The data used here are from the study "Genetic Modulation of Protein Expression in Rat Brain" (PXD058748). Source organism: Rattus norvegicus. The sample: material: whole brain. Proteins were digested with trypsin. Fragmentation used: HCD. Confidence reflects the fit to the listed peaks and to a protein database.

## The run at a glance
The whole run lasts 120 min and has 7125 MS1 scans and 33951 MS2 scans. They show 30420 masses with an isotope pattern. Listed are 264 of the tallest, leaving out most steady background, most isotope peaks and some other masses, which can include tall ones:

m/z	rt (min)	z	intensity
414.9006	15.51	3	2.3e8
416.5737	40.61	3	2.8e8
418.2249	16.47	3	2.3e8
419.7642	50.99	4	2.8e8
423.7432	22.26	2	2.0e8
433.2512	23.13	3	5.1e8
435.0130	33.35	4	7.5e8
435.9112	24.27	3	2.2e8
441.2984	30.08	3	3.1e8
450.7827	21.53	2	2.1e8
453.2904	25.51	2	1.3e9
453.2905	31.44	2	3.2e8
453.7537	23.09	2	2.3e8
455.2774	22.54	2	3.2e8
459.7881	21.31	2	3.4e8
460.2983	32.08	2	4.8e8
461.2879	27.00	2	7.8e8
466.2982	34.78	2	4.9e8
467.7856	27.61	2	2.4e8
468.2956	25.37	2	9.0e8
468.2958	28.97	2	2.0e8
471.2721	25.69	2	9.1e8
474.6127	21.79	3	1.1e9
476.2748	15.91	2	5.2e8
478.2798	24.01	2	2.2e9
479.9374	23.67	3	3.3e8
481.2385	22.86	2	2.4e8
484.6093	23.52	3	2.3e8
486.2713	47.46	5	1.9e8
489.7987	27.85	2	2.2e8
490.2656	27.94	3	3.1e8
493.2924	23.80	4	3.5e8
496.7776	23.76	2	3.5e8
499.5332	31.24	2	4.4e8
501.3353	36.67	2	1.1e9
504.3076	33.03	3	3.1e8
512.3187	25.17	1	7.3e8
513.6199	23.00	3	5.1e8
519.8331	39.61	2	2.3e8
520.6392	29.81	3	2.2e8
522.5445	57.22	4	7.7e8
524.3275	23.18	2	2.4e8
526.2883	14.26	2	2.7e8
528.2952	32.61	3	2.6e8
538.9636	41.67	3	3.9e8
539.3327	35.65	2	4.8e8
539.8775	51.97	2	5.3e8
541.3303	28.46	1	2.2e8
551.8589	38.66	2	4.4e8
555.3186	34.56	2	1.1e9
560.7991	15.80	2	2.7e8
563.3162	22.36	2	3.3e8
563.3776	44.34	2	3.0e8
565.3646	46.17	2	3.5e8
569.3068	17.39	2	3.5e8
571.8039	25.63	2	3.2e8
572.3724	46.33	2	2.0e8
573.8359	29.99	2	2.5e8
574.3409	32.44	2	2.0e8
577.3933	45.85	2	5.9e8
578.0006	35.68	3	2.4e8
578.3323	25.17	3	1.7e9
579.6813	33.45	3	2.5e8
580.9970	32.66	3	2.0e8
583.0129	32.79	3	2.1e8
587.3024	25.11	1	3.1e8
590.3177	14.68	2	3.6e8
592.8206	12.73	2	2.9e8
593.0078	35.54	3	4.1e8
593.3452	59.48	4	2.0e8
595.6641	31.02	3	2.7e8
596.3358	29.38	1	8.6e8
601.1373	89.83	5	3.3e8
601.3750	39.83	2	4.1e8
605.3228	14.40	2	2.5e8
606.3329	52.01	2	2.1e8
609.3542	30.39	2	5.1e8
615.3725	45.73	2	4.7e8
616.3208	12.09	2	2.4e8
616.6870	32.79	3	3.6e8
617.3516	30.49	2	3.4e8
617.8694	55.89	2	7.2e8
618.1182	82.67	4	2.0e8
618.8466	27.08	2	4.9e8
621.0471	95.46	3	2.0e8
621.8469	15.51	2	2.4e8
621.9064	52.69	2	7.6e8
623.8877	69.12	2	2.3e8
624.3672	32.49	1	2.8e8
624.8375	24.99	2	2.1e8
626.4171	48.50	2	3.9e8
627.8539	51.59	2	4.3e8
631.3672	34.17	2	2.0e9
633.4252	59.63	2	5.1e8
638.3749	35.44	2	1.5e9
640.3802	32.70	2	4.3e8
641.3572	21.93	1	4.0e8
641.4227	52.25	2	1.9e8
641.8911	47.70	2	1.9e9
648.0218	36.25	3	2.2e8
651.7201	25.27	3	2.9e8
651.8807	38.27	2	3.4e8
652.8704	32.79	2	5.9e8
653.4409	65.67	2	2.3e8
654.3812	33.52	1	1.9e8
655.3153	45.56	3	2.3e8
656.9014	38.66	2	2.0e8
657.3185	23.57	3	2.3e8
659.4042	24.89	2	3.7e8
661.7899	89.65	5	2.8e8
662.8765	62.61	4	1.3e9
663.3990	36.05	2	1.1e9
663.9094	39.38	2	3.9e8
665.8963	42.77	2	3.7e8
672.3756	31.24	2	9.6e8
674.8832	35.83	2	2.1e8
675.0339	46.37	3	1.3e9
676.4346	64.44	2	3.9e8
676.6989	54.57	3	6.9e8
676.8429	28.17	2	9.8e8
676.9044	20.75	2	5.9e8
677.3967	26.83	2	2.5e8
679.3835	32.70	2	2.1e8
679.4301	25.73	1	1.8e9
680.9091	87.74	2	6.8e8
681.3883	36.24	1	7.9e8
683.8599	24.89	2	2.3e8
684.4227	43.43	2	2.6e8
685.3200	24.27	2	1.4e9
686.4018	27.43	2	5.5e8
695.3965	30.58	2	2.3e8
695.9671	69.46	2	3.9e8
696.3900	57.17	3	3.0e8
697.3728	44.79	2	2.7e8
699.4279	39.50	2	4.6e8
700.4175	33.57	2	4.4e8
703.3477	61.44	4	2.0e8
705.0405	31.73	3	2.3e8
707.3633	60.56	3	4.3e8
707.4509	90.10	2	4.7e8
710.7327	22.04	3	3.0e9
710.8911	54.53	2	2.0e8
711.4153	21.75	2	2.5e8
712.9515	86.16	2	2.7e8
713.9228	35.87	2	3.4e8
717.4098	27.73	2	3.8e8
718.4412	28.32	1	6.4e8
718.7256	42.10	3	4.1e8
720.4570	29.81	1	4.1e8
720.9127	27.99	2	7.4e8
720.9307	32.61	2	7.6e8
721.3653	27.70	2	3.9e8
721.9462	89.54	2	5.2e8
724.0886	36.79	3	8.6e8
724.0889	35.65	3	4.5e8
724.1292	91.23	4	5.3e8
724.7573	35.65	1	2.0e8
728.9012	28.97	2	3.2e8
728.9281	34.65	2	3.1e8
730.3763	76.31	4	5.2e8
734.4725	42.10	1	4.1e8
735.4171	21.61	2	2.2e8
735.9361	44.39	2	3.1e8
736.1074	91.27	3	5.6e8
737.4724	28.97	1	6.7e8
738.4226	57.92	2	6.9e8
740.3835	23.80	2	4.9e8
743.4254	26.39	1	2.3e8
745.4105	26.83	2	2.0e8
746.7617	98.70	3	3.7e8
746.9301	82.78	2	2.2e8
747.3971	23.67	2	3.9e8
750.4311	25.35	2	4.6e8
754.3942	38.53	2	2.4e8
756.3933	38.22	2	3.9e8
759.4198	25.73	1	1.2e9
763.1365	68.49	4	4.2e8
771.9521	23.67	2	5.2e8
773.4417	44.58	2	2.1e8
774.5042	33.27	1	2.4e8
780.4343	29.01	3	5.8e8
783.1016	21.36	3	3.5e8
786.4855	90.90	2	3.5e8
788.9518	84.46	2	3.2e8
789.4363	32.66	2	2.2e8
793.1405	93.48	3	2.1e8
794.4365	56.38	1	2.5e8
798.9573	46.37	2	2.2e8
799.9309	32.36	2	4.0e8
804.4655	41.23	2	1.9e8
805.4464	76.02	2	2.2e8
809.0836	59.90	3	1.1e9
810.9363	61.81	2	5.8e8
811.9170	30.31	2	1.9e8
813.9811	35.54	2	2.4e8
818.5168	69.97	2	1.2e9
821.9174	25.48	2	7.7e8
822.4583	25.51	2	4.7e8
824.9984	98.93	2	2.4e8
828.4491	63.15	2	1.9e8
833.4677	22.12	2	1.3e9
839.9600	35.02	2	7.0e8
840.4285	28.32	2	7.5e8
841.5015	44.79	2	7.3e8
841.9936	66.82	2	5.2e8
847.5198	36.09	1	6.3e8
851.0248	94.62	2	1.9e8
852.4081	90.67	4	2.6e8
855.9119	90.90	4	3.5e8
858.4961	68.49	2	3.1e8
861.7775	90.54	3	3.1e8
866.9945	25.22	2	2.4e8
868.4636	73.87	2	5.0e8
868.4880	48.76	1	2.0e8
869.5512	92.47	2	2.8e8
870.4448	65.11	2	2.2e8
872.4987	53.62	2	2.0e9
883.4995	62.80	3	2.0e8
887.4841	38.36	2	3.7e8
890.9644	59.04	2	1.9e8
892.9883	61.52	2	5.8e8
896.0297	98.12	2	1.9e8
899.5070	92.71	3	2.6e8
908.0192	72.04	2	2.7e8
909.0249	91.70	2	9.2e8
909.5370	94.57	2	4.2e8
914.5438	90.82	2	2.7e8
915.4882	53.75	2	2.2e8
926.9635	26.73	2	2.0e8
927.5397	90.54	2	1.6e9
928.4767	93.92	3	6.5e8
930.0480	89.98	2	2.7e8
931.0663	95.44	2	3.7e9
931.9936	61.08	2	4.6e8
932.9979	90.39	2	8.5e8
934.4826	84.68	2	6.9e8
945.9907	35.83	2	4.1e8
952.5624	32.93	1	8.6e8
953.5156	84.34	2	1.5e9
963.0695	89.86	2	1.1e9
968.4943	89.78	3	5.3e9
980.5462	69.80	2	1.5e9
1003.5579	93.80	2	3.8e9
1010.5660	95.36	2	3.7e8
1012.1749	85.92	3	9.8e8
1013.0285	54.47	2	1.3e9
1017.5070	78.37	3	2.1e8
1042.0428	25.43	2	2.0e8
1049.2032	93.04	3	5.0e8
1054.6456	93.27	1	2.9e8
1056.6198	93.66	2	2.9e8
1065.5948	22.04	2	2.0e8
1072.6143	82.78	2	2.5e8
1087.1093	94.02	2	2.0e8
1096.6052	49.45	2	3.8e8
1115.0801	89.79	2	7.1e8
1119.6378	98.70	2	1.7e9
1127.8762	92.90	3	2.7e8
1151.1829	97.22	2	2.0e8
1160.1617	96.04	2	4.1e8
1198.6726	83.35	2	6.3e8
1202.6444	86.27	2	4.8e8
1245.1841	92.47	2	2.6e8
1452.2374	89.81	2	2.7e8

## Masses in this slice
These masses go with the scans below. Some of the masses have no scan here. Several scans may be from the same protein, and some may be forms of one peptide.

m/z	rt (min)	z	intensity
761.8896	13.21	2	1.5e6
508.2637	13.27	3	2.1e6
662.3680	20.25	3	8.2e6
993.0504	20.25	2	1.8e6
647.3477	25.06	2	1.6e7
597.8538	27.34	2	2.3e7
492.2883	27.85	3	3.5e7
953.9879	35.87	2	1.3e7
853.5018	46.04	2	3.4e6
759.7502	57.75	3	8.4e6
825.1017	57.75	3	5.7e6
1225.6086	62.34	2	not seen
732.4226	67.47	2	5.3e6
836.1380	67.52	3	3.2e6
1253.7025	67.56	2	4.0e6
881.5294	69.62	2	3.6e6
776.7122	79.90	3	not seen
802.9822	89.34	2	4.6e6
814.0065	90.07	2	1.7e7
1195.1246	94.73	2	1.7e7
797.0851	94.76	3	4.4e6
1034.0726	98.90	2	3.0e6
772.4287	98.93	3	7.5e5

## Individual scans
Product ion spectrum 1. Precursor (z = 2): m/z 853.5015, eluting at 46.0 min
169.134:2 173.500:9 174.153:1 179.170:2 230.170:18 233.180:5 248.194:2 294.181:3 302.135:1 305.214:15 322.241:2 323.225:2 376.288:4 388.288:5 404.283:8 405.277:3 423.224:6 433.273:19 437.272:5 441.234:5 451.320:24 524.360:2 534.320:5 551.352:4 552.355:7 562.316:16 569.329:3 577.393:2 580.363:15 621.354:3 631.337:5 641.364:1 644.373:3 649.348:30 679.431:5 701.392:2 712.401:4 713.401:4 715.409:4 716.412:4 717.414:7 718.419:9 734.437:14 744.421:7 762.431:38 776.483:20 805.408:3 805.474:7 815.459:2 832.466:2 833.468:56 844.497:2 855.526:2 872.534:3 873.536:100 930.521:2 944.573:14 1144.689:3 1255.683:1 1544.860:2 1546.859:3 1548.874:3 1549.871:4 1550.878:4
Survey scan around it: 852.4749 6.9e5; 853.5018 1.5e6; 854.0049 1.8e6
Matched peaks: internal-PPV at 294.181 | intact tag at 305.214 | a1 at 405.277 | internal-PPVE at 423.224 | b1 at 433.273 | y5^2 at 437.272 | y1 at 451.320 | a2 at 534.320 | b2 at 562.316 | y2 at 580.363 | a3 at 621.354 | b3-H2O at 631.337 | b3 at 649.348 | y3 at 679.431 | a4 at 734.437 | b4-H2O at 744.421 | b4 at 762.431 | y4 at 776.483 | a5 at 805.474 | b5-H2O at 815.459 | b5 at 833.468 | p-H2O^2 at 844.497 | y5-H2O at 855.526 | y5 at 873.536 | b6 at 930.521 | y6 at 944.573 | y8 at 1144.689 | b9 at 1255.683
Suggested sequence: [TMTpro]-QESLAPPVEK[TMTpro], 99%

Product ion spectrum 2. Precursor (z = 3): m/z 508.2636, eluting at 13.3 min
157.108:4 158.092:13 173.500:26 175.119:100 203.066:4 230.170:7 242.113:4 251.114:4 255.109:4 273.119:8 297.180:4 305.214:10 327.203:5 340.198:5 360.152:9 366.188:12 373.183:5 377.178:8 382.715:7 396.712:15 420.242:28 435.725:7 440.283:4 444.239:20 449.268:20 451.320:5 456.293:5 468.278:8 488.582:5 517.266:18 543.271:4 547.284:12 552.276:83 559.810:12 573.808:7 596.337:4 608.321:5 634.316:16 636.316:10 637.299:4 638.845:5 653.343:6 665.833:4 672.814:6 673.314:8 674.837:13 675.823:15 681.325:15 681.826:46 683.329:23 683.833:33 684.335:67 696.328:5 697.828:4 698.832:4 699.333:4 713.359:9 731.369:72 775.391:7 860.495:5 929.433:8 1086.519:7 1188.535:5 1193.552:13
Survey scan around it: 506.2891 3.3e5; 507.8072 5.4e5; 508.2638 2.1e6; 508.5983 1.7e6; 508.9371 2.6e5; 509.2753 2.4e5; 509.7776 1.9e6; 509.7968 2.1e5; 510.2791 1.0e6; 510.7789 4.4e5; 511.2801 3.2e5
Matched peaks: y1-H2O at 157.108 | y1-NH3 at 158.092 | y1 at 175.119 | internal-SD at 203.066 | internal-PSG at 242.113 | y2-NH3 at 273.119 | intact tag at 305.214 | y3-NH3 at 360.152 | y7^2 at 366.188 | internal-SER at 373.183 | y3 at 377.178 | b4^2 at 396.712 | b1 at 420.242 | y8-NH3^2 at 435.725 | y8^2 at 444.239 | b7^2 at 517.266 | y10-H2O^2 at 543.271 | y5 at 547.284 | y10^2 at 552.276 | b8^2 at 573.808 | a3 at 608.321 | y6 at 634.316 | b3 at 636.316 | b10-H2O^2 at 665.833 | b10^2 at 674.837 | y7-H2O at 713.359 | y7 at 731.369 | b4-NH3 at 775.391 | y10-NH3 at 1086.519
Suggested sequence: [TMTpro]-DSERPSGISDR, 99%

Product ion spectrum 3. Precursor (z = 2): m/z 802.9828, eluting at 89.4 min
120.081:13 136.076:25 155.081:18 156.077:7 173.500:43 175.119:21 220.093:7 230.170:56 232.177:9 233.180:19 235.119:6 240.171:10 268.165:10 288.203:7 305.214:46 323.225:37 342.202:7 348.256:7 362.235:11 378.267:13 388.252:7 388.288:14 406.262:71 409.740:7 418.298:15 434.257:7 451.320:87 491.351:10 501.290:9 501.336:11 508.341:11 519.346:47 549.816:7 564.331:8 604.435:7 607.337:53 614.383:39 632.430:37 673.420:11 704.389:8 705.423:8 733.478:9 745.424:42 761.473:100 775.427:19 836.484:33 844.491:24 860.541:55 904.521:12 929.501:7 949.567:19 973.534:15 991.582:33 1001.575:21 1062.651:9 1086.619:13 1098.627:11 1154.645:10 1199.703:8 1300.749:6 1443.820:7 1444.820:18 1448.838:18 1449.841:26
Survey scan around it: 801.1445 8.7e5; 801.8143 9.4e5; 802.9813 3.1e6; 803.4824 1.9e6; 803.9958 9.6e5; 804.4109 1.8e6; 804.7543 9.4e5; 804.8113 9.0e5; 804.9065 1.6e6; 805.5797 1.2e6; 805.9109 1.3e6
Matched peaks: Imm-Y at 136.076 | intact tag at 305.214 | internal-LEV at 342.202 | a1 at 378.267 | b1 at 406.262 | y1 at 451.320 | a2 at 491.351 | b2-H2O at 501.336 | b2 at 519.346 | a3 at 604.435 | y2 at 614.383 | b3 at 632.430 | a4 at 733.478 | y3 at 745.424 | b4 at 761.473 | y4 at 844.491 | b5 at 860.541 | y5 at 973.534 | b6 at 991.582 | y6 at 1086.619 | b7 at 1154.645 | y7 at 1199.703
Suggested sequence: [TMTpro]-TILEVMYK[TMTpro], 99%

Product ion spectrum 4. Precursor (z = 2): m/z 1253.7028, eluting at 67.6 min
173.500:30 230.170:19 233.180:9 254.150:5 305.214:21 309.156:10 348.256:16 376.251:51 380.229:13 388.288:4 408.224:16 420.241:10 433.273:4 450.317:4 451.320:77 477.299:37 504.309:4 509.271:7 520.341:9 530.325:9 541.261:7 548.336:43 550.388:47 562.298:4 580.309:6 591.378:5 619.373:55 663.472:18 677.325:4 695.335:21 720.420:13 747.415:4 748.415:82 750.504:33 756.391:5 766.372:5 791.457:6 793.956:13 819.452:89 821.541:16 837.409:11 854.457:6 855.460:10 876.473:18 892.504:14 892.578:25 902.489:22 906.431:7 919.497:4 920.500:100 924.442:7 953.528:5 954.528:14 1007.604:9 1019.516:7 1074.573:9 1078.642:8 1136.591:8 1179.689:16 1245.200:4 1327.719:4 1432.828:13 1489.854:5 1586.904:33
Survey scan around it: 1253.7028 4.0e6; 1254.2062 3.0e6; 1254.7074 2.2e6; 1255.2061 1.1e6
Matched peaks: internal-PGV at 254.150 | intact tag at 305.214 | internal-PGPG at 309.156 | a1 at 348.256 | b1 at 376.251 | internal-PGPGV at 408.224 | y1 at 451.320 | b2 at 477.299 | internal-PGPGVT at 509.271 | a3 at 520.341 | b3-H2O at 530.325 | internal-PGVTAD at 541.261 | b3 at 548.336 | y2 at 550.388 | a4 at 591.378 | b4 at 619.373 | y3 at 663.472 | a5 at 720.420 | b5 at 748.415 | y4 at 750.504 | a6 at 791.457 | y14^2 at 793.956 | b6 at 819.452 | y5 at 821.541 | a7 at 892.504 | y6 at 892.578 | b7-H2O at 902.489 | b7 at 920.500 | y7 at 1007.604 | b9 at 1074.573 | y8 at 1078.642 | y9 at 1179.689 | p-NH3^2 at 1245.200 | b12 at 1327.719 | y12 at 1432.828 | y13 at 1489.854 | y14 at 1586.904
Suggested sequence: [TMTpro]-ATAAEATPGPGVTADAASIVK[TMTpro], 99%

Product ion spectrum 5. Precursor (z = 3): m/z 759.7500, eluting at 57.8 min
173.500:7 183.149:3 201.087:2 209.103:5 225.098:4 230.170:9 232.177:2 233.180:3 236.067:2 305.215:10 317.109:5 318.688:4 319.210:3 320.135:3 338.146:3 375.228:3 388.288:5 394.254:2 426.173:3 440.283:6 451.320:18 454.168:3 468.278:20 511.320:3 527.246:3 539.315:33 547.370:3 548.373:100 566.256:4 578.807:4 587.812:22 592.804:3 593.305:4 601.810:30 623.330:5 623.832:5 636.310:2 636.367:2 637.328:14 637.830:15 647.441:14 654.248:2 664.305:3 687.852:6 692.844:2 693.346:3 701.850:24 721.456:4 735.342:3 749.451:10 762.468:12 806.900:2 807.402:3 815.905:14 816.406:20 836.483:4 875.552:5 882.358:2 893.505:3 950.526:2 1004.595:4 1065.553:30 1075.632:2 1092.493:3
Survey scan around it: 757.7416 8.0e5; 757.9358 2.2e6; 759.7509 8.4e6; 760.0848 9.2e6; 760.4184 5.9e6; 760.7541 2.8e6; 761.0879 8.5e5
Matched peaks: internal-AE at 201.087 | internal-HA at 209.103 | intact tag at 305.215 | internal-SGGD at 317.109 | internal-HAE-H2O at 320.135 | internal-HAE at 338.146 | a1 at 440.283 | y1 at 451.320 | b1 at 468.278 | a2 at 511.320 | internal-PISGGD at 527.246 | b2 at 539.315 | y2 at 548.373 | b9-H2O^2 at 592.804 | b9-H2O^2 M+1 at 593.305 | b9^2 at 601.810 | b3 at 636.367 | b10^2 at 637.328 | b10^2 M+1 at 637.830 | y3 at 647.441 | b11-H2O^2 at 692.844 | b11-H2O^2 M+1 at 693.346 | b11^2 at 701.850 | a4 at 721.456 | b4 at 749.451 | y4 at 762.468 | b13-H2O^2 at 806.900 | b13-H2O^2 M+1 at 807.402 | b13^2 at 815.905 | b13^2 M+1 at 816.406 | b5 at 836.483 | y5 at 875.552 | b6 at 893.505 | b7 at 950.526 | y6 at 1004.595 | b8 at 1065.553 | y7 at 1075.632
Suggested sequence: [TMTpro]-YAPISGGDHAEIDVPK[TMTpro], 99%

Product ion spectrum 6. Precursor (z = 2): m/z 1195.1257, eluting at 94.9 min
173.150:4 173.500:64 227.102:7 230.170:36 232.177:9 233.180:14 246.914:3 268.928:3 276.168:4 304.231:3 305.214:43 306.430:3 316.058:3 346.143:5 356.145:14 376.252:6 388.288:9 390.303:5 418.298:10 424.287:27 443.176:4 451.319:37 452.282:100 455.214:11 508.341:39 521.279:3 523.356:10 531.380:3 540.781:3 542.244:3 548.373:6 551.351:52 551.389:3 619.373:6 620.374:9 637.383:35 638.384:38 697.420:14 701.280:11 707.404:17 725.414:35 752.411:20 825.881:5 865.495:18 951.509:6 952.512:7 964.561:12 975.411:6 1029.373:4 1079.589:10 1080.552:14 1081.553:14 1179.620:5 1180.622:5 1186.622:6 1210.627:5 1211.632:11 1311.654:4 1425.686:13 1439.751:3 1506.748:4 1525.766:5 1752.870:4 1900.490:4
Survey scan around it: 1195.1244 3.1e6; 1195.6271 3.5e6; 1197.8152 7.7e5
Matched peaks: internal-PE at 227.102 | intact tag at 305.214 | internal-VMD at 346.143 | internal-PEE at 356.145 | a1 at 424.287 | internal-SPEE at 443.176 | y1 at 451.319 | b1 at 452.282 | internal-PEEV at 455.214 | y2 at 508.341 | a2 at 523.356 | b2 at 551.351 | y3-H2O at 619.373 | b3-H2O at 620.374 | y3 at 637.383 | b3 at 638.384 | a4 at 697.420 | internal-PEEVMD at 701.280 | b4-H2O at 707.404 | b4 at 725.414 | y4 at 752.411 | y5 at 865.495 | b6 at 951.509 | b6 M+1 at 952.512 | y6 at 964.561 | y7 at 1079.589 | b7 at 1080.552 | b7 M+1 at 1081.553 | b8 at 1179.620 | b8 M+1 at 1180.622 | p-NH3^2 at 1186.622 | y8 at 1210.627 | b10 at 1425.686 | b11-H2O at 1506.748 | b13 at 1752.870
Suggested sequence: [TMTpro]-FVSSPEEVMDVIDEGK[TMTpro], 99%

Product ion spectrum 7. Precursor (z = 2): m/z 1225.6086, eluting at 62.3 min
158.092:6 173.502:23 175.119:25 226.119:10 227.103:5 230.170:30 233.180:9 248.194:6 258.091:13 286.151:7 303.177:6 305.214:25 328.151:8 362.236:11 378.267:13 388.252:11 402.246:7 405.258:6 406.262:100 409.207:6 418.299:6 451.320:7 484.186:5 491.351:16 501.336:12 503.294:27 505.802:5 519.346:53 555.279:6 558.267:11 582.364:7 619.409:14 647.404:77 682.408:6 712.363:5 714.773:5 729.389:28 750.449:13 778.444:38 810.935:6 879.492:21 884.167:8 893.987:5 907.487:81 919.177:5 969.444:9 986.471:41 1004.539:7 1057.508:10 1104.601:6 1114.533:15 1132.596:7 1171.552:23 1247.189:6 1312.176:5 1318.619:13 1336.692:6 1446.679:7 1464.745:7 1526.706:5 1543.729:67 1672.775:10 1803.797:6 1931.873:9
Matched peaks: y1-NH3 at 158.092 | y1 at 175.119 | internal-PQ at 226.119 | internal-EP at 227.103 | internal-PC[Carbamidomethyl] at 258.091 | y2-NH3 at 286.151 | y2 at 303.177 | intact tag at 305.214 | internal-PET at 328.151 | a1 at 378.267 | y3 at 402.246 | b1 at 406.262 | internal-PC[Carbamidomethyl]PE at 484.186 | a2 at 491.351 | b2-H2O at 501.336 | y4 at 503.294 | b2 at 519.346 | internal-PETVQ at 555.279 | internal-PQFGGA at 558.267 | a3 at 619.409 | b3 at 647.404 | y6-NH3 at 712.363 | y6 at 729.389 | a4 at 750.449 | b4 at 778.444 | a5 at 879.492 | b5 at 907.487 | y8-NH3 at 969.444 | y8 at 986.471 | b6 at 1004.539 | y9 at 1057.508 | a7 at 1104.601 | y10 at 1114.533 | b7 at 1132.596 | y11 at 1171.552 | y12 at 1318.619 | b9 at 1336.692 | y13 at 1446.679 | b11 at 1464.745 | y14-NH3 at 1526.706 | y14 at 1543.729 | y15 at 1672.775 | y17 at 1931.873
Suggested sequence: [TMTpro]-TIQMEPQFGGAPC[Carbamidomethyl]PETVQR, 99%

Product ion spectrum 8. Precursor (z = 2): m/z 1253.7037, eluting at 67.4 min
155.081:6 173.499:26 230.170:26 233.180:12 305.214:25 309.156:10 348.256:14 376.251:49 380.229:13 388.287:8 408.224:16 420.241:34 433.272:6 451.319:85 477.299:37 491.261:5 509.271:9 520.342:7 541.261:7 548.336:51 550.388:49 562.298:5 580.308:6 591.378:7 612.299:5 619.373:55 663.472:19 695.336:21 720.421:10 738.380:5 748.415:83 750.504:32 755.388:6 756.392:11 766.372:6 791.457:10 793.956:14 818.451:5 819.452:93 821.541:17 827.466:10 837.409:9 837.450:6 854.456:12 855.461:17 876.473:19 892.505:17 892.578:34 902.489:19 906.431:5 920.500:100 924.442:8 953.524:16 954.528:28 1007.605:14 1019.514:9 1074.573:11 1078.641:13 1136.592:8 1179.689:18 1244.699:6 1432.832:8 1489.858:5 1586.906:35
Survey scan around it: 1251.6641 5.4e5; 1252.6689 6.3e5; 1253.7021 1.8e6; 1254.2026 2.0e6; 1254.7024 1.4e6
Same precursor as scan 4 and at about the same time. Shared peaks include that scan's y6, y7, y8, y9, y12, y13, y14 and y14^2.
Matched peaks: internal-PG at 155.081 | intact tag at 305.214 | internal-PGPG at 309.156 | a1 at 348.256 | b1 at 376.251 | internal-PGPGV at 408.224 | y1 at 451.319 | b2 at 477.299 | internal-PGPGVT at 509.271 | a3 at 520.342 | internal-PGVTAD at 541.261 | b3 at 548.336 | y2 at 550.388 | a4 at 591.378 | b4 at 619.373 | y3 at 663.472 | a5 at 720.421 | b5 at 748.415 | y4 at 750.504 | a6 at 791.457 | y14^2 at 793.956 | b6 at 819.452 | y5 at 821.541 | a7 at 892.505 | y6 at 892.578 | b7-H2O at 902.489 | b7 at 920.500 | y7 at 1007.605 | b9 at 1074.573 | y8 at 1078.641 | y9 at 1179.689 | p-H2O^2 at 1244.699 | y12 at 1432.832 | y13 at 1489.858 | y14 at 1586.906
Suggested sequence: [TMTpro]-ATAAEATPGPGVTADAASIVK[TMTpro], 99%

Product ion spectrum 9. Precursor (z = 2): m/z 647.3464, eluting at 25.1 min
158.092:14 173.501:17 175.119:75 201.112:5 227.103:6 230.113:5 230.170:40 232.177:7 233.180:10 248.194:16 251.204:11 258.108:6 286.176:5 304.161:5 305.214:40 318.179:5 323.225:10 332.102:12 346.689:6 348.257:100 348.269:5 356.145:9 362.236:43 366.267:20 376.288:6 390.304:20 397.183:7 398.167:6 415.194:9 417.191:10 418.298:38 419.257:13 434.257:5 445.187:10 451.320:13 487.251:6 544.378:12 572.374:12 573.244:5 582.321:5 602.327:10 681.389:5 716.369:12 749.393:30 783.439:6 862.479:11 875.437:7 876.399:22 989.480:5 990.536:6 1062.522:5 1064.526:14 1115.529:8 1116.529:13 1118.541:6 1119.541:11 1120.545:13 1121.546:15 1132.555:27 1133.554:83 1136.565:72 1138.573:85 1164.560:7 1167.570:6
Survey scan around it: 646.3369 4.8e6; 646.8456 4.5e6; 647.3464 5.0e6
Matched peaks: y1-NH3 at 158.092 | y1 at 175.119 | y2 at 304.161 | intact tag at 305.214 | internal-C[Carbamidomethyl]GGG at 332.102 | a1 at 390.304 | y3-NH3 at 415.194 | b1 at 418.298 | y5 at 602.327 | y7 at 716.369 | b5 at 749.393 | b6 at 862.479 | y8 at 876.399 | b7 at 990.536
Suggested sequence: [TMTpro]-LC[Carbamidomethyl]GGGIQER, 99%

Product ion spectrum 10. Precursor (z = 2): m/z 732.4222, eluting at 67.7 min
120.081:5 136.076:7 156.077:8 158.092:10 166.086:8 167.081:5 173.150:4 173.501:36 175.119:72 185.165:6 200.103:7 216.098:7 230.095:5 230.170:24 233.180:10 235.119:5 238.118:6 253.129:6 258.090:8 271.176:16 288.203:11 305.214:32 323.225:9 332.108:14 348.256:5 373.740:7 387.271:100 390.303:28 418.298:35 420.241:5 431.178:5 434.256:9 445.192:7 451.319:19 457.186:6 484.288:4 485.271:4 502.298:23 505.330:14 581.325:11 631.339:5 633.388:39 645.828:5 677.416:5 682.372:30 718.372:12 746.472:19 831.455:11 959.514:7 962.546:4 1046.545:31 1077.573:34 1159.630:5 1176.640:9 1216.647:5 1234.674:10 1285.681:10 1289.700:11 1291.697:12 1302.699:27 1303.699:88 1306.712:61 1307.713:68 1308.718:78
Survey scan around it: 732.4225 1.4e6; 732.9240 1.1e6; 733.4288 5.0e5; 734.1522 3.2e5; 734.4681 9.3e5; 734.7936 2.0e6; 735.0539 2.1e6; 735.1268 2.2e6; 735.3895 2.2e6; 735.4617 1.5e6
Matched peaks: y1-NH3 at 158.092 | y1 at 175.119 | internal-SQ at 216.098 | y2-NH3 at 271.176 | y2 at 288.203 | intact tag at 305.214 | internal-SED at 332.108 | y3 at 387.271 | a1 at 390.303 | b1 at 418.298 | internal-SEDV at 431.178 | internal-ISED at 445.192 | y4-H2O at 484.288 | y4-NH3 at 485.271 | y4 at 502.298 | b2 at 505.330 | y5 at 631.339 | b3 at 633.388 | y6 at 718.372 | b4 at 746.472 | y7 at 831.455 | y8 at 959.514 | b6 at 962.546 | y9 at 1046.545 | b7 at 1077.573 | b8 at 1176.640
Suggested sequence: [TMTpro]-LSQISEDVIR, 99%

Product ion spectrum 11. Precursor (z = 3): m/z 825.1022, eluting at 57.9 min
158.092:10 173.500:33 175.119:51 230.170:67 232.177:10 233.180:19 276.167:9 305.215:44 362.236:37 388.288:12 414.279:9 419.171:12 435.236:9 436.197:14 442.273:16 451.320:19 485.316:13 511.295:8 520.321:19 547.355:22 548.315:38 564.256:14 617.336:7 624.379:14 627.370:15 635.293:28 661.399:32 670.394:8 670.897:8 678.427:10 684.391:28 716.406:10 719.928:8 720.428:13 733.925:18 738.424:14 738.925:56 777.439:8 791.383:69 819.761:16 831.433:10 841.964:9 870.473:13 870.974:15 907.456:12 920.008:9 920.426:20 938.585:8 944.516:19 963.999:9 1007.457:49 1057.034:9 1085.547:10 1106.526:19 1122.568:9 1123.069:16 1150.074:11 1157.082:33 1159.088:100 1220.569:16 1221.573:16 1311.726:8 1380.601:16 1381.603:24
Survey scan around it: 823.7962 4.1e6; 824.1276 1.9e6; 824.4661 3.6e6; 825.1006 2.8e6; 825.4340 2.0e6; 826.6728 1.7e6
Matched peaks: y1-NH3 at 158.092 | y1 at 175.119 | y2 at 276.167 | intact tag at 305.215 | b1 at 362.236 | y3-NH3 at 419.171 | y3 at 436.197 | a2 at 520.321 | b4^2 at 547.355 | b2 at 548.315 | y4 at 564.256 | b5^2 at 627.370 | y5 at 635.293 | b3 at 661.399 | b6^2 at 684.391 | b7^2 at 733.925 | b8^2 at 777.439 | y7 at 791.383 | b9^2 at 841.964 | b10^2 at 870.473 | b10^2 M+1 at 870.974 | b11^2 at 920.008 | y8 at 920.426 | y9 at 1007.457 | y10 at 1106.526 | y11 at 1220.569 | y11 M+1 at 1221.573 | y12 at 1380.601 | y12 M+1 at 1381.603
Suggested sequence: [TMTpro]-GWLK[TMTpro]C[Carbamidomethyl]NVSEGVAQC[Carbamidomethyl]TR, 99%

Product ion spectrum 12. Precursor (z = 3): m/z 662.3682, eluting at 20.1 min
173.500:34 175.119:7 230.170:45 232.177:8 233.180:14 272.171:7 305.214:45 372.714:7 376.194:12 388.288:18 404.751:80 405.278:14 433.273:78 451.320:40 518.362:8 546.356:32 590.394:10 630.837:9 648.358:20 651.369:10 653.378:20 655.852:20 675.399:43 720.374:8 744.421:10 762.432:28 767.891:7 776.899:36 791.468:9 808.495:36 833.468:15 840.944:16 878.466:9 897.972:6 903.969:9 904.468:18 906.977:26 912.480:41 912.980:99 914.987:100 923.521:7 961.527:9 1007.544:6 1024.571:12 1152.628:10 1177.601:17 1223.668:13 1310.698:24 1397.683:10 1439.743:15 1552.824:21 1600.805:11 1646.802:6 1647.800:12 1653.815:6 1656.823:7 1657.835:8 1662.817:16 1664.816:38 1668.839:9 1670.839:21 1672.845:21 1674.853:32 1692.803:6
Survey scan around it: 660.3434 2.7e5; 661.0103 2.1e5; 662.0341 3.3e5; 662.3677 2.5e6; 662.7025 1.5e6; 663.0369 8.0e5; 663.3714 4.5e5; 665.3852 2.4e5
Matched peaks: intact tag at 305.214 | y4^2 at 404.751 | a1 at 405.278 | b1 at 433.273 | y1 at 451.320 | a2 at 518.362 | b2 at 546.356 | y2-NH3 at 590.394 | y9^2 at 655.852 | b3 at 675.399 | y10^2 at 720.374 | b4-H2O at 744.421 | b4 at 762.432 | b11^2 at 767.891 | y4-NH3 at 791.468 | y4 at 808.495 | b5 at 833.468 | y5 at 923.521 | b6 at 961.527 | y6-NH3 at 1007.544 | y6 at 1024.571 | y7 at 1152.628 | b8 at 1177.601 | y8 at 1223.668 | y9 at 1310.698 | y10 at 1439.743 | y11 at 1552.824
Suggested sequence: [TMTpro]-QLESAQTDSNRK[TMTpro], 99%

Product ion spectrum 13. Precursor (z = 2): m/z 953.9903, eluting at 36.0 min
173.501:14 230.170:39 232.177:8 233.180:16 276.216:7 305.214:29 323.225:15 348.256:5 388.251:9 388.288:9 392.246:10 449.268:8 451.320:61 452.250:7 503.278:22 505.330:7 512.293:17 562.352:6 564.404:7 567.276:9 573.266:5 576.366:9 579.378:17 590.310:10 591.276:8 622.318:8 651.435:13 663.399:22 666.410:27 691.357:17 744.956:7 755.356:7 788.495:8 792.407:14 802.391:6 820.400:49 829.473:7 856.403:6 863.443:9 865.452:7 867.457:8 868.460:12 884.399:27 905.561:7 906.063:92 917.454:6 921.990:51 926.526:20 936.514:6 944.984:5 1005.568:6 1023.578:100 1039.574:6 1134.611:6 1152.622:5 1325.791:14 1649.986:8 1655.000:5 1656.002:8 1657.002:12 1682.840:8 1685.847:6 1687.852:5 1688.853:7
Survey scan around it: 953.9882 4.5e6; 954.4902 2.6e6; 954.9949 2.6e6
Matched peaks: intact tag at 305.214 | y1 at 451.320 | b1 at 452.250 | b2-CH4SO at 503.278 | y6^2 at 512.293 | y2-NH3 at 562.352 | b2 at 567.276 | internal-PPYSQ at 573.266 | y2 at 579.378 | b3-CH4SO at 590.310 | y3 at 666.410 | b4-CH4SO at 691.357 | b4 at 755.356 | b5-CH4SO at 820.400 | y4 at 829.473 | a5 at 856.403 | b5 at 884.399 | b6-CH4SO at 917.454 | p-CH4SO^2 at 921.990 | y5 at 926.526 | p-H2O^2 at 944.984 | y6-H2O at 1005.568 | y6 at 1023.578 | y7-H2O at 1134.611 | y7 at 1152.622
Suggested sequence: [TMTpro]-M[Oxidation]DSTEPPYSQK[TMTpro], 99%

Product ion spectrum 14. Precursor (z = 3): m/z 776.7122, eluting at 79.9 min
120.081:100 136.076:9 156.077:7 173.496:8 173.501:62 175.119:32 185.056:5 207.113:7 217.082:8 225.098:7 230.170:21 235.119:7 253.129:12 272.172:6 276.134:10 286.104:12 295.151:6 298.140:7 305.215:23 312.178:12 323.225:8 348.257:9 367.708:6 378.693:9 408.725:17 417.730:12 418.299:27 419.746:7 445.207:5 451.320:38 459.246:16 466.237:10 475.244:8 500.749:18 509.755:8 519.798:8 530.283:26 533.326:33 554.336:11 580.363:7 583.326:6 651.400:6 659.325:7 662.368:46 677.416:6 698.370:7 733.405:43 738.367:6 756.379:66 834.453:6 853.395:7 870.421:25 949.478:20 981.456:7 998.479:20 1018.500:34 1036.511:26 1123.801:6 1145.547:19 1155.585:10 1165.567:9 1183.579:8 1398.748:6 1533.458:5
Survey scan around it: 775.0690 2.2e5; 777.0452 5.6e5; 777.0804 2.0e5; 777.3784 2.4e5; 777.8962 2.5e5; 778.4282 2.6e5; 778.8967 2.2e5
Matched peaks: Imm-F at 120.081 | y1 at 175.119 | internal-TD at 217.082 | internal-FQ at 276.134 | y2-NH3 at 295.151 | internal-PEA at 298.140 | intact tag at 305.215 | y2 at 312.178 | y6^2 at 378.693 | b1 at 418.299 | internal-PEAF at 445.207 | y3 at 459.246 | y4 at 530.283 | b2 at 533.326 | y5 at 659.325 | b3 at 662.368 | b4 at 733.405 | y6-H2O at 738.367 | y6 at 756.379 | b5 at 834.453 | y7-NH3 at 853.395 | y7 at 870.421 | b6 at 949.478 | y8-NH3 at 981.456 | y8 at 998.479 | b7-H2O at 1018.500 | b7 at 1036.511 | y9 at 1145.547 | a8 at 1155.585 | b8-H2O at 1165.567 | b8 at 1183.579
Suggested sequence: [TMTpro]-LDEATDSFFQNPEAFHR, 99%

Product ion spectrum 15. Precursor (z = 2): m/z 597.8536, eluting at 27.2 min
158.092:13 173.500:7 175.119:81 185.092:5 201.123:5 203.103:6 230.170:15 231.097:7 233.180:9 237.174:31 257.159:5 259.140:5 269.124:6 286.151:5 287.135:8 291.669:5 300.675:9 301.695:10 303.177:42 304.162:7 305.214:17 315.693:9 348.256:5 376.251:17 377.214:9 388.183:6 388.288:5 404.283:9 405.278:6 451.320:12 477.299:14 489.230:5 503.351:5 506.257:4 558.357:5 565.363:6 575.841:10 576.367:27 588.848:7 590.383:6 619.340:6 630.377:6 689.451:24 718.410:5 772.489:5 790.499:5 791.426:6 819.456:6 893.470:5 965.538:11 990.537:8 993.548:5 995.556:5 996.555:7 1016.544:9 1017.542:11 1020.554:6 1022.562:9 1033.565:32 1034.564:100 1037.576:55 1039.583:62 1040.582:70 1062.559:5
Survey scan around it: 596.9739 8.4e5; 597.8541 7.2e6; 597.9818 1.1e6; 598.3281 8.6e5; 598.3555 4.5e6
Matched peaks: y1-NH3 at 158.092 | y1 at 175.119 | y2-H2O at 286.151 | y2-NH3 at 287.135 | y2 at 304.162 | intact tag at 305.214 | a1 at 348.256 | b1 at 376.251 | y3-NH3 at 388.183 | b2 at 477.299 | y4-NH3 at 489.230 | y4 at 506.257 | b3-H2O at 558.357 | b3 at 576.367 | p-H2O^2 at 588.848 | y5 at 619.340 | b4 at 689.451 | y6 at 718.410 | b5-H2O at 772.489 | b5 at 790.499 | y7 at 819.456
Suggested sequence: [TMTpro]-ATVLTTER, 99%

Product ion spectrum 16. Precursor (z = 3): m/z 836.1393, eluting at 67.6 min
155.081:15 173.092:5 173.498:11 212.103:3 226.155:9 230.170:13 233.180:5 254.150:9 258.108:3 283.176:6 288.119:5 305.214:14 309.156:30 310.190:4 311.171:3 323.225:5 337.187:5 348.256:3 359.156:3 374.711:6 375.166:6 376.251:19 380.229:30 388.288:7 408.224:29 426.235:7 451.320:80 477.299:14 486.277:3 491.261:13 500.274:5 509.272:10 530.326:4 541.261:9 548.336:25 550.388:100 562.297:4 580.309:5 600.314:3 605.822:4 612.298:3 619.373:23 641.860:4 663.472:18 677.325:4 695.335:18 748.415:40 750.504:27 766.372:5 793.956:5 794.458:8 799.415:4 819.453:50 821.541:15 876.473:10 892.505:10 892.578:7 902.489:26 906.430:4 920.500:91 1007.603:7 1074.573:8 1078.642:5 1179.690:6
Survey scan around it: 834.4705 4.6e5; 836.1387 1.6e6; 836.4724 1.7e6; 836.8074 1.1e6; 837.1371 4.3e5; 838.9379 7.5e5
Same neutral mass as scan 8, in a different charge state and at about the same time. The peaks in common include that scan's y3, y4, y5, y6, y7, y8, y9 and y14^2.
Matched peaks: internal-PG at 155.081 | internal-TA at 173.092 | internal-GPG at 212.103 | internal-PGV at 254.150 | internal-ADA at 258.108 | internal-TAD at 288.119 | intact tag at 305.214 | internal-PGPG at 309.156 | internal-GPGV at 311.171 | a1 at 348.256 | internal-TADA at 359.156 | b1 at 376.251 | internal-PGPGV at 408.224 | internal-PGVTA at 426.235 | y1 at 451.320 | b2 at 477.299 | internal-PGPGVT at 509.272 | b3-H2O at 530.326 | internal-PGVTAD at 541.261 | b3 at 548.336 | y2 at 550.388 | b4 at 619.373 | y3 at 663.472 | b5 at 748.415 | y4 at 750.504 | y14^2 at 793.956 | y14^2 M+1 at 794.458 | b6 at 819.453 | y5 at 821.541 | a7 at 892.505 | y6 at 892.578 | b7-H2O at 902.489 | b7 at 920.500 | y7 at 1007.603 | b9 at 1074.573 | y8 at 1078.642 | y9 at 1179.690
Suggested sequence: [TMTpro]-ATAAEATPGPGVTADAASIVK[TMTpro], 99%

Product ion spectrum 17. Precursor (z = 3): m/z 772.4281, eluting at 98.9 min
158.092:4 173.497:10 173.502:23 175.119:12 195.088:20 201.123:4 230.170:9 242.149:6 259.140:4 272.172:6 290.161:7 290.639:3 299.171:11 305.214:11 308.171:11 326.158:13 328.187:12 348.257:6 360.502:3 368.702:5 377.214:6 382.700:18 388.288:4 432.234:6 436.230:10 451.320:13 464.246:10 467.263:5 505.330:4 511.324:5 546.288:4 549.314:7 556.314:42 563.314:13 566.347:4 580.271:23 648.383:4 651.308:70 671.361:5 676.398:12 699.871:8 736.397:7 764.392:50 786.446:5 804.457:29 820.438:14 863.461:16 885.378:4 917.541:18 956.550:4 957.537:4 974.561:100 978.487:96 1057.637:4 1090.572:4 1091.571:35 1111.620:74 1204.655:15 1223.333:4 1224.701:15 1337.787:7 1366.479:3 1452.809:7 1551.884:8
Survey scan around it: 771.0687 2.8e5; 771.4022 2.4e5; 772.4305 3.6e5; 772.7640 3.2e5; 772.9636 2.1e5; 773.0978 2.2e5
Matched peaks: y1-NH3 at 158.092 | y1 at 175.119 | internal-HG at 195.088 | internal-IQ at 242.149 | y2-NH3 at 259.140 | internal-GIQ at 299.171 | intact tag at 305.214 | internal-IHG at 308.171 | internal-IVD at 328.187 | y3 at 377.214 | internal-HGIQ at 436.230 | y4 at 464.246 | y5-NH3 at 546.288 | y10^2 at 556.314 | y5 at 563.314 | b2 at 580.271 | b3 at 651.308 | b9^2 at 671.361 | y6 at 676.398 | b10^2 at 699.871 | a4 at 736.397 | b4 at 764.392 | y7-H2O at 786.446 | y7 at 804.457 | b12^2 at 820.438 | b5 at 863.461 | y8 at 917.541 | y9-H2O at 956.550 | y9-NH3 at 957.537 | y9 at 974.561 | b6 at 978.487 | b7 at 1091.571 | y10 at 1111.620 | b8 at 1204.655 | y11 at 1224.701 | y12 at 1337.787 | y13 at 1452.809 | y14 at 1551.884
Suggested sequence: [TMTpro]-C[Carbamidomethyl]DAIVDLIHGIQIVSTTR, 99%

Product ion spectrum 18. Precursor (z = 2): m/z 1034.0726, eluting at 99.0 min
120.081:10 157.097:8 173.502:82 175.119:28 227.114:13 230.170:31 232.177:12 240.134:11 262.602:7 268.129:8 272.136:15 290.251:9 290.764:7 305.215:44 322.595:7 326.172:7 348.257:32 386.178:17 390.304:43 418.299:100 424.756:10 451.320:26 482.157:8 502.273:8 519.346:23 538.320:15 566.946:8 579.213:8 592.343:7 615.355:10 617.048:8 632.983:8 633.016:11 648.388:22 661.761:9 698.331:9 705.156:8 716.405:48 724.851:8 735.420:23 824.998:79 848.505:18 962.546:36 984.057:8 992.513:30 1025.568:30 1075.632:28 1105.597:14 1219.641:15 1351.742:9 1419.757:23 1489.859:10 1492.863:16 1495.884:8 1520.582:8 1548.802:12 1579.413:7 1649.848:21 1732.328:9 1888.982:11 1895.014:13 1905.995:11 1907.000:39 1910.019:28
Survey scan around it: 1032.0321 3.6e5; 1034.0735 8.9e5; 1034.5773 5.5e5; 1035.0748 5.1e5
Matched peaks: Imm-F at 120.081 | y1 at 175.119 | y2-NH3 at 272.136 | intact tag at 305.215 | y3-NH3 at 386.178 | a1 at 390.304 | b1 at 418.299 | y4 at 502.273 | b2 at 519.346 | y5 at 615.355 | b3 at 648.388 | y6 at 716.405 | b4 at 735.420 | b5 at 848.505 | b6 at 962.546 | y8 at 992.513 | p-NH3^2 at 1025.568 | b7 at 1075.632 | y9 at 1105.597 | y10 at 1219.641 | b9 at 1351.742 | y12 at 1419.757 | y13 at 1548.802 | y14 at 1649.848
Suggested sequence: [TMTpro]-LTESLNIFETIVNNR, 99%

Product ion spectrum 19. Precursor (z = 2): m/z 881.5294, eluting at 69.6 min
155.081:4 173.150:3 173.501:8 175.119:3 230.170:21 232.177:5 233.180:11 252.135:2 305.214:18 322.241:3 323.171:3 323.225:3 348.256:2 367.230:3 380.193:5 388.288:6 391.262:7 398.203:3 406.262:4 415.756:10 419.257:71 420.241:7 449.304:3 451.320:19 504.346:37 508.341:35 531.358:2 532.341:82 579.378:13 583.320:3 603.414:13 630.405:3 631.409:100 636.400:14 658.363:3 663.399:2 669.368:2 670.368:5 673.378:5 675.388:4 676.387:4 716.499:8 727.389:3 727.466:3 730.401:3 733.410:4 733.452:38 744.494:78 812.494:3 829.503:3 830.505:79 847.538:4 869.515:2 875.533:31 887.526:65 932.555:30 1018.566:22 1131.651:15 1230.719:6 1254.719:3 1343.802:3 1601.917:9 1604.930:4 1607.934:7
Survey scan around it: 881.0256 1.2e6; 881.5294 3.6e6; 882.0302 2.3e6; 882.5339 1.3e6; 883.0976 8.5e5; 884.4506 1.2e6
Matched peaks: internal-GP at 155.081 | internal-GPP at 252.135 | intact tag at 305.214 | internal-PPGA at 323.171 | internal-PPGAG at 380.193 | a1 at 391.262 | y6^2 at 415.756 | b1 at 419.257 | y1 at 451.320 | a2 at 504.346 | y2 at 508.341 | b2 at 532.341 | y3 at 579.378 | a3 at 603.414 | b3 at 631.409 | y4 at 636.400 | a4 at 716.499 | b4-NH3 at 727.466 | y5 at 733.452 | b4 at 744.494 | y6 at 830.505 | a5 at 847.538 | b5 at 875.533 | y7 at 887.526 | b6 at 932.555 | y8 at 1018.566 | y9 at 1131.651 | y10 at 1230.719 | b10 at 1254.719 | y11 at 1343.802
Suggested sequence: [TMTpro]-NIVLMGPPGAGK[TMTpro], 99%

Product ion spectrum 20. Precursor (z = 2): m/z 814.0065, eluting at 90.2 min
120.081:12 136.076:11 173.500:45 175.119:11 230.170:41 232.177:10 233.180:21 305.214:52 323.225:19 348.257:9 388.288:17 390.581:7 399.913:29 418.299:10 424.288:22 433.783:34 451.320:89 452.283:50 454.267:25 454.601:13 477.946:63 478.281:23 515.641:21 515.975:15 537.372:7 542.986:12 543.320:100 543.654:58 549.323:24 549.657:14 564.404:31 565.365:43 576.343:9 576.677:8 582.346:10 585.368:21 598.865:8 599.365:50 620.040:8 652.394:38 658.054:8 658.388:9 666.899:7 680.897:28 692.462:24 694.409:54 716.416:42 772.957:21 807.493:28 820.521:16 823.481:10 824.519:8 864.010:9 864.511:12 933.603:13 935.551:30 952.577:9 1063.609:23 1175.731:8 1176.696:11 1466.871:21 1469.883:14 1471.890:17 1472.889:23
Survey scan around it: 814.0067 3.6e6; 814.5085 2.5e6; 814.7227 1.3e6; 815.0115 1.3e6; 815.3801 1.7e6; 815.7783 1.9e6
Matched peaks: Imm-F at 120.081 | intact tag at 305.214 | a1 at 424.288 | y1 at 451.320 | b1 at 452.283 | a2 at 537.372 | y2 at 564.404 | b2 at 565.365 | y3 at 692.462 | b3 at 694.409 | b4 at 807.493 | y4 at 820.521 | y5 at 933.603 | b5 at 935.551 | b6 at 1063.609 | y7 at 1175.731 | b7 at 1176.696
Suggested sequence: [TMTpro]-FLELQQLK[TMTpro], 99%

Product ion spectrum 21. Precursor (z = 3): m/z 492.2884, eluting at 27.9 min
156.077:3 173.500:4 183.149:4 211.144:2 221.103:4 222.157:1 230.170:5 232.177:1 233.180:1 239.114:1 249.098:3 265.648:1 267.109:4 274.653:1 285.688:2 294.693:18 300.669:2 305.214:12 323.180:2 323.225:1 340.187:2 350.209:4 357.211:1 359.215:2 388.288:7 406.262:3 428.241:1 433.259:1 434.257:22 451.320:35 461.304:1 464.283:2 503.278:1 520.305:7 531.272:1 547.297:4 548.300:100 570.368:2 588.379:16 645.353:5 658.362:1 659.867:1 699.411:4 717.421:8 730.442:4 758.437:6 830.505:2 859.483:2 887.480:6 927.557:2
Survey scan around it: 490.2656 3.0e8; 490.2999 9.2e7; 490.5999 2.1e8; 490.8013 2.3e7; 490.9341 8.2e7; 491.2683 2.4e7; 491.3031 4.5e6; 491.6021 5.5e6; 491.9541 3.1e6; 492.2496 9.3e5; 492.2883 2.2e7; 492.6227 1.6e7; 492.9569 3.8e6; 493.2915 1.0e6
Matched peaks: internal-PL-CO at 183.149 | internal-PL at 211.144 | internal-EH-CO at 239.114 | internal-EH-H2O at 249.098 | internal-EH at 267.109 | y2^2 at 294.693 | intact tag at 305.214 | internal-PLE at 340.187 | y3-H2O^2 at 350.209 | y3^2 at 359.215 | a1 at 406.262 | b1 at 434.257 | y1 at 451.320 | y5^2 at 464.283 | a2 at 520.305 | b2-NH3 at 531.272 | b2 at 548.300 | y2-H2O at 570.368 | y2 at 588.379 | b3 at 645.353 | y3-H2O at 699.411 | y3 at 717.421 | a4 at 730.442 | b4 at 758.437 | y4 at 830.505 | a5 at 859.483 | b5 at 887.480 | y5 at 927.557
Suggested sequence: [TMTpro]-ENPLEHK[TMTpro], 99%

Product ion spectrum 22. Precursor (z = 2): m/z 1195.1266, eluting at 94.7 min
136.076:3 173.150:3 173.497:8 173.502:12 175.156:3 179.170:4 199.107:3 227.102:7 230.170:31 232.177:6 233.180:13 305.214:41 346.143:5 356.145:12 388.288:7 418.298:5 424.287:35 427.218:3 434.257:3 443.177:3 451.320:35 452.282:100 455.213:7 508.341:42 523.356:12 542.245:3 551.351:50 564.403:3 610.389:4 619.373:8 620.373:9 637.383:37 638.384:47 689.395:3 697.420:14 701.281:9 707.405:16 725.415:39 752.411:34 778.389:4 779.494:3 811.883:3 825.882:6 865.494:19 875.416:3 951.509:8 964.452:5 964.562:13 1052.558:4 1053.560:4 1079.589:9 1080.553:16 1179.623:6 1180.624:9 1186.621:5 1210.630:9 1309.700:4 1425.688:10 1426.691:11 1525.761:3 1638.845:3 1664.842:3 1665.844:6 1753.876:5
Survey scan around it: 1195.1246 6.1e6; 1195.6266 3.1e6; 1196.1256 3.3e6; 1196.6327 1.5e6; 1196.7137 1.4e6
Same precursor as scan 6 and at about the same time. Shared peaks include scan 6's y1, y2, y3, y4, y5, y6, y7 and y8.
Matched peaks: internal-PE-CO at 199.107 | internal-PE at 227.102 | intact tag at 305.214 | internal-VMD at 346.143 | internal-PEE at 356.145 | a1 at 424.287 | internal-SPEE at 443.177 | y1 at 451.320 | b1 at 452.282 | internal-PEEV at 455.213 | y2 at 508.341 | a2 at 523.356 | b2 at 551.351 | a3 at 610.389 | y3-H2O at 619.373 | b3-H2O at 620.373 | y3 at 637.383 | b3 at 638.384 | a4 at 697.420 | internal-PEEVMD at 701.281 | b4-H2O at 707.405 | b4 at 725.415 | y4 at 752.411 | y5 at 865.494 | b6 at 951.509 | y6 at 964.562 | a7 at 1052.558 | a7 M+1 at 1053.560 | y7 at 1079.589 | b7 at 1080.553 | b8 at 1179.623 | p-NH3^2 at 1186.621 | y8 at 1210.630 | y9 at 1309.700 | b10 at 1425.688 | b10 M+1 at 1426.691 | y12 at 1664.842 | y12 M+1 at 1665.844
Suggested sequence: [TMTpro]-FVSSPEEVMDVIDEGK[TMTpro], 99%

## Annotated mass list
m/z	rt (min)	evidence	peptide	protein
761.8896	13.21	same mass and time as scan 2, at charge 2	[TMTpro]-DSERPSGISDR	Ig-like domain-containing protein (A0ABK0LF01)
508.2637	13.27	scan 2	[TMTpro]-DSERPSGISDR	Ig-like domain-containing protein (A0ABK0LF01)
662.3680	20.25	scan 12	[TMTpro]-QLESAQTDSNRK[TMTpro]	Kif5c
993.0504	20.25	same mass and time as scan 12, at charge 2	[TMTpro]-QLESAQTDSNRK[TMTpro]	Kif5c
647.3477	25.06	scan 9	[TMTpro]-LC[Carbamidomethyl]GGGIQER	Spon1
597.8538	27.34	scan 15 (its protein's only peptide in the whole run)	[TMTpro]-ATVLTTER	Prpf19 (rests on one peptide)
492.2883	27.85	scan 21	[TMTpro]-ENPLEHK[TMTpro]	Arhgap26
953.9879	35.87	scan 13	[TMTpro]-M[Oxidation]DSTEPPYSQK[TMTpro]	Eef1a1
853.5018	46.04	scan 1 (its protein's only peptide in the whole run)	[TMTpro]-QESLAPPVEK[TMTpro]	Zbtb16 (rests on one peptide)
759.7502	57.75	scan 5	[TMTpro]-YAPISGGDHAEIDVPK[TMTpro]	Tnc
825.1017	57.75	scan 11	[TMTpro]-GWLK[TMTpro]C[Carbamidomethyl]NVSEGVAQC[Carbamidomethyl]TR	Tpi1
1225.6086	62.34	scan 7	[TMTpro]-TIQMEPQFGGAPC[Carbamidomethyl]PETVQR	Spon1
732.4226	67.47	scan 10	[TMTpro]-LSQISEDVIR	Srgap3
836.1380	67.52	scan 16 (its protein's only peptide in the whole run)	[TMTpro]-ATAAEATPGPGVTADAASIVK[TMTpro]	Dkc1 (rests on one peptide)
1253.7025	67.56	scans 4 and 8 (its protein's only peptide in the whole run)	[TMTpro]-ATAAEATPGPGVTADAASIVK[TMTpro]	Dkc1 (rests on one peptide)
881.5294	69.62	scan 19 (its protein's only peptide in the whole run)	[TMTpro]-NIVLMGPPGAGK[TMTpro]	Thnsl1 (rests on one peptide)
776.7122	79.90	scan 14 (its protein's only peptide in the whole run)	[TMTpro]-LDEATDSFFQNPEAFHR	Dcun1d2 (rests on one peptide)
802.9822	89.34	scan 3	[TMTpro]-TILEVMYK[TMTpro]	Ig-like domain-containing protein (A0ABK0LF01)
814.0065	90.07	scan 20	[TMTpro]-FLELQQLK[TMTpro]	Dlgap3
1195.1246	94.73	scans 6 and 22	[TMTpro]-FVSSPEEVMDVIDEGK[TMTpro]	Kif5c
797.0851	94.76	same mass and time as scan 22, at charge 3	[TMTpro]-FVSSPEEVMDVIDEGK[TMTpro]	Kif5c
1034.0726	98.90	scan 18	[TMTpro]-LTESLNIFETIVNNR	Gna13
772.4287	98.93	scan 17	[TMTpro]-C[Carbamidomethyl]DAIVDLIHGIQIVSTTR	Nup210

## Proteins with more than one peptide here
- Scans 2 and 3: 2 peptides of Ig-like domain-containing protein (A0ABK0LF01). These scans cover residues 42-60 of its 98 residues.
- Scans 6, 12 and 22: 2 peptides of Kinesin heavy chain isoform 5C (Kif5c, P56536). These scans cover residues 173-188 and 606-617 of its 955 residues.
- Scans 7 and 9: 2 peptides of Spondin-1 (Spon1, P35446). These scans cover residues 694-712 and 769-777 of its 807 residues.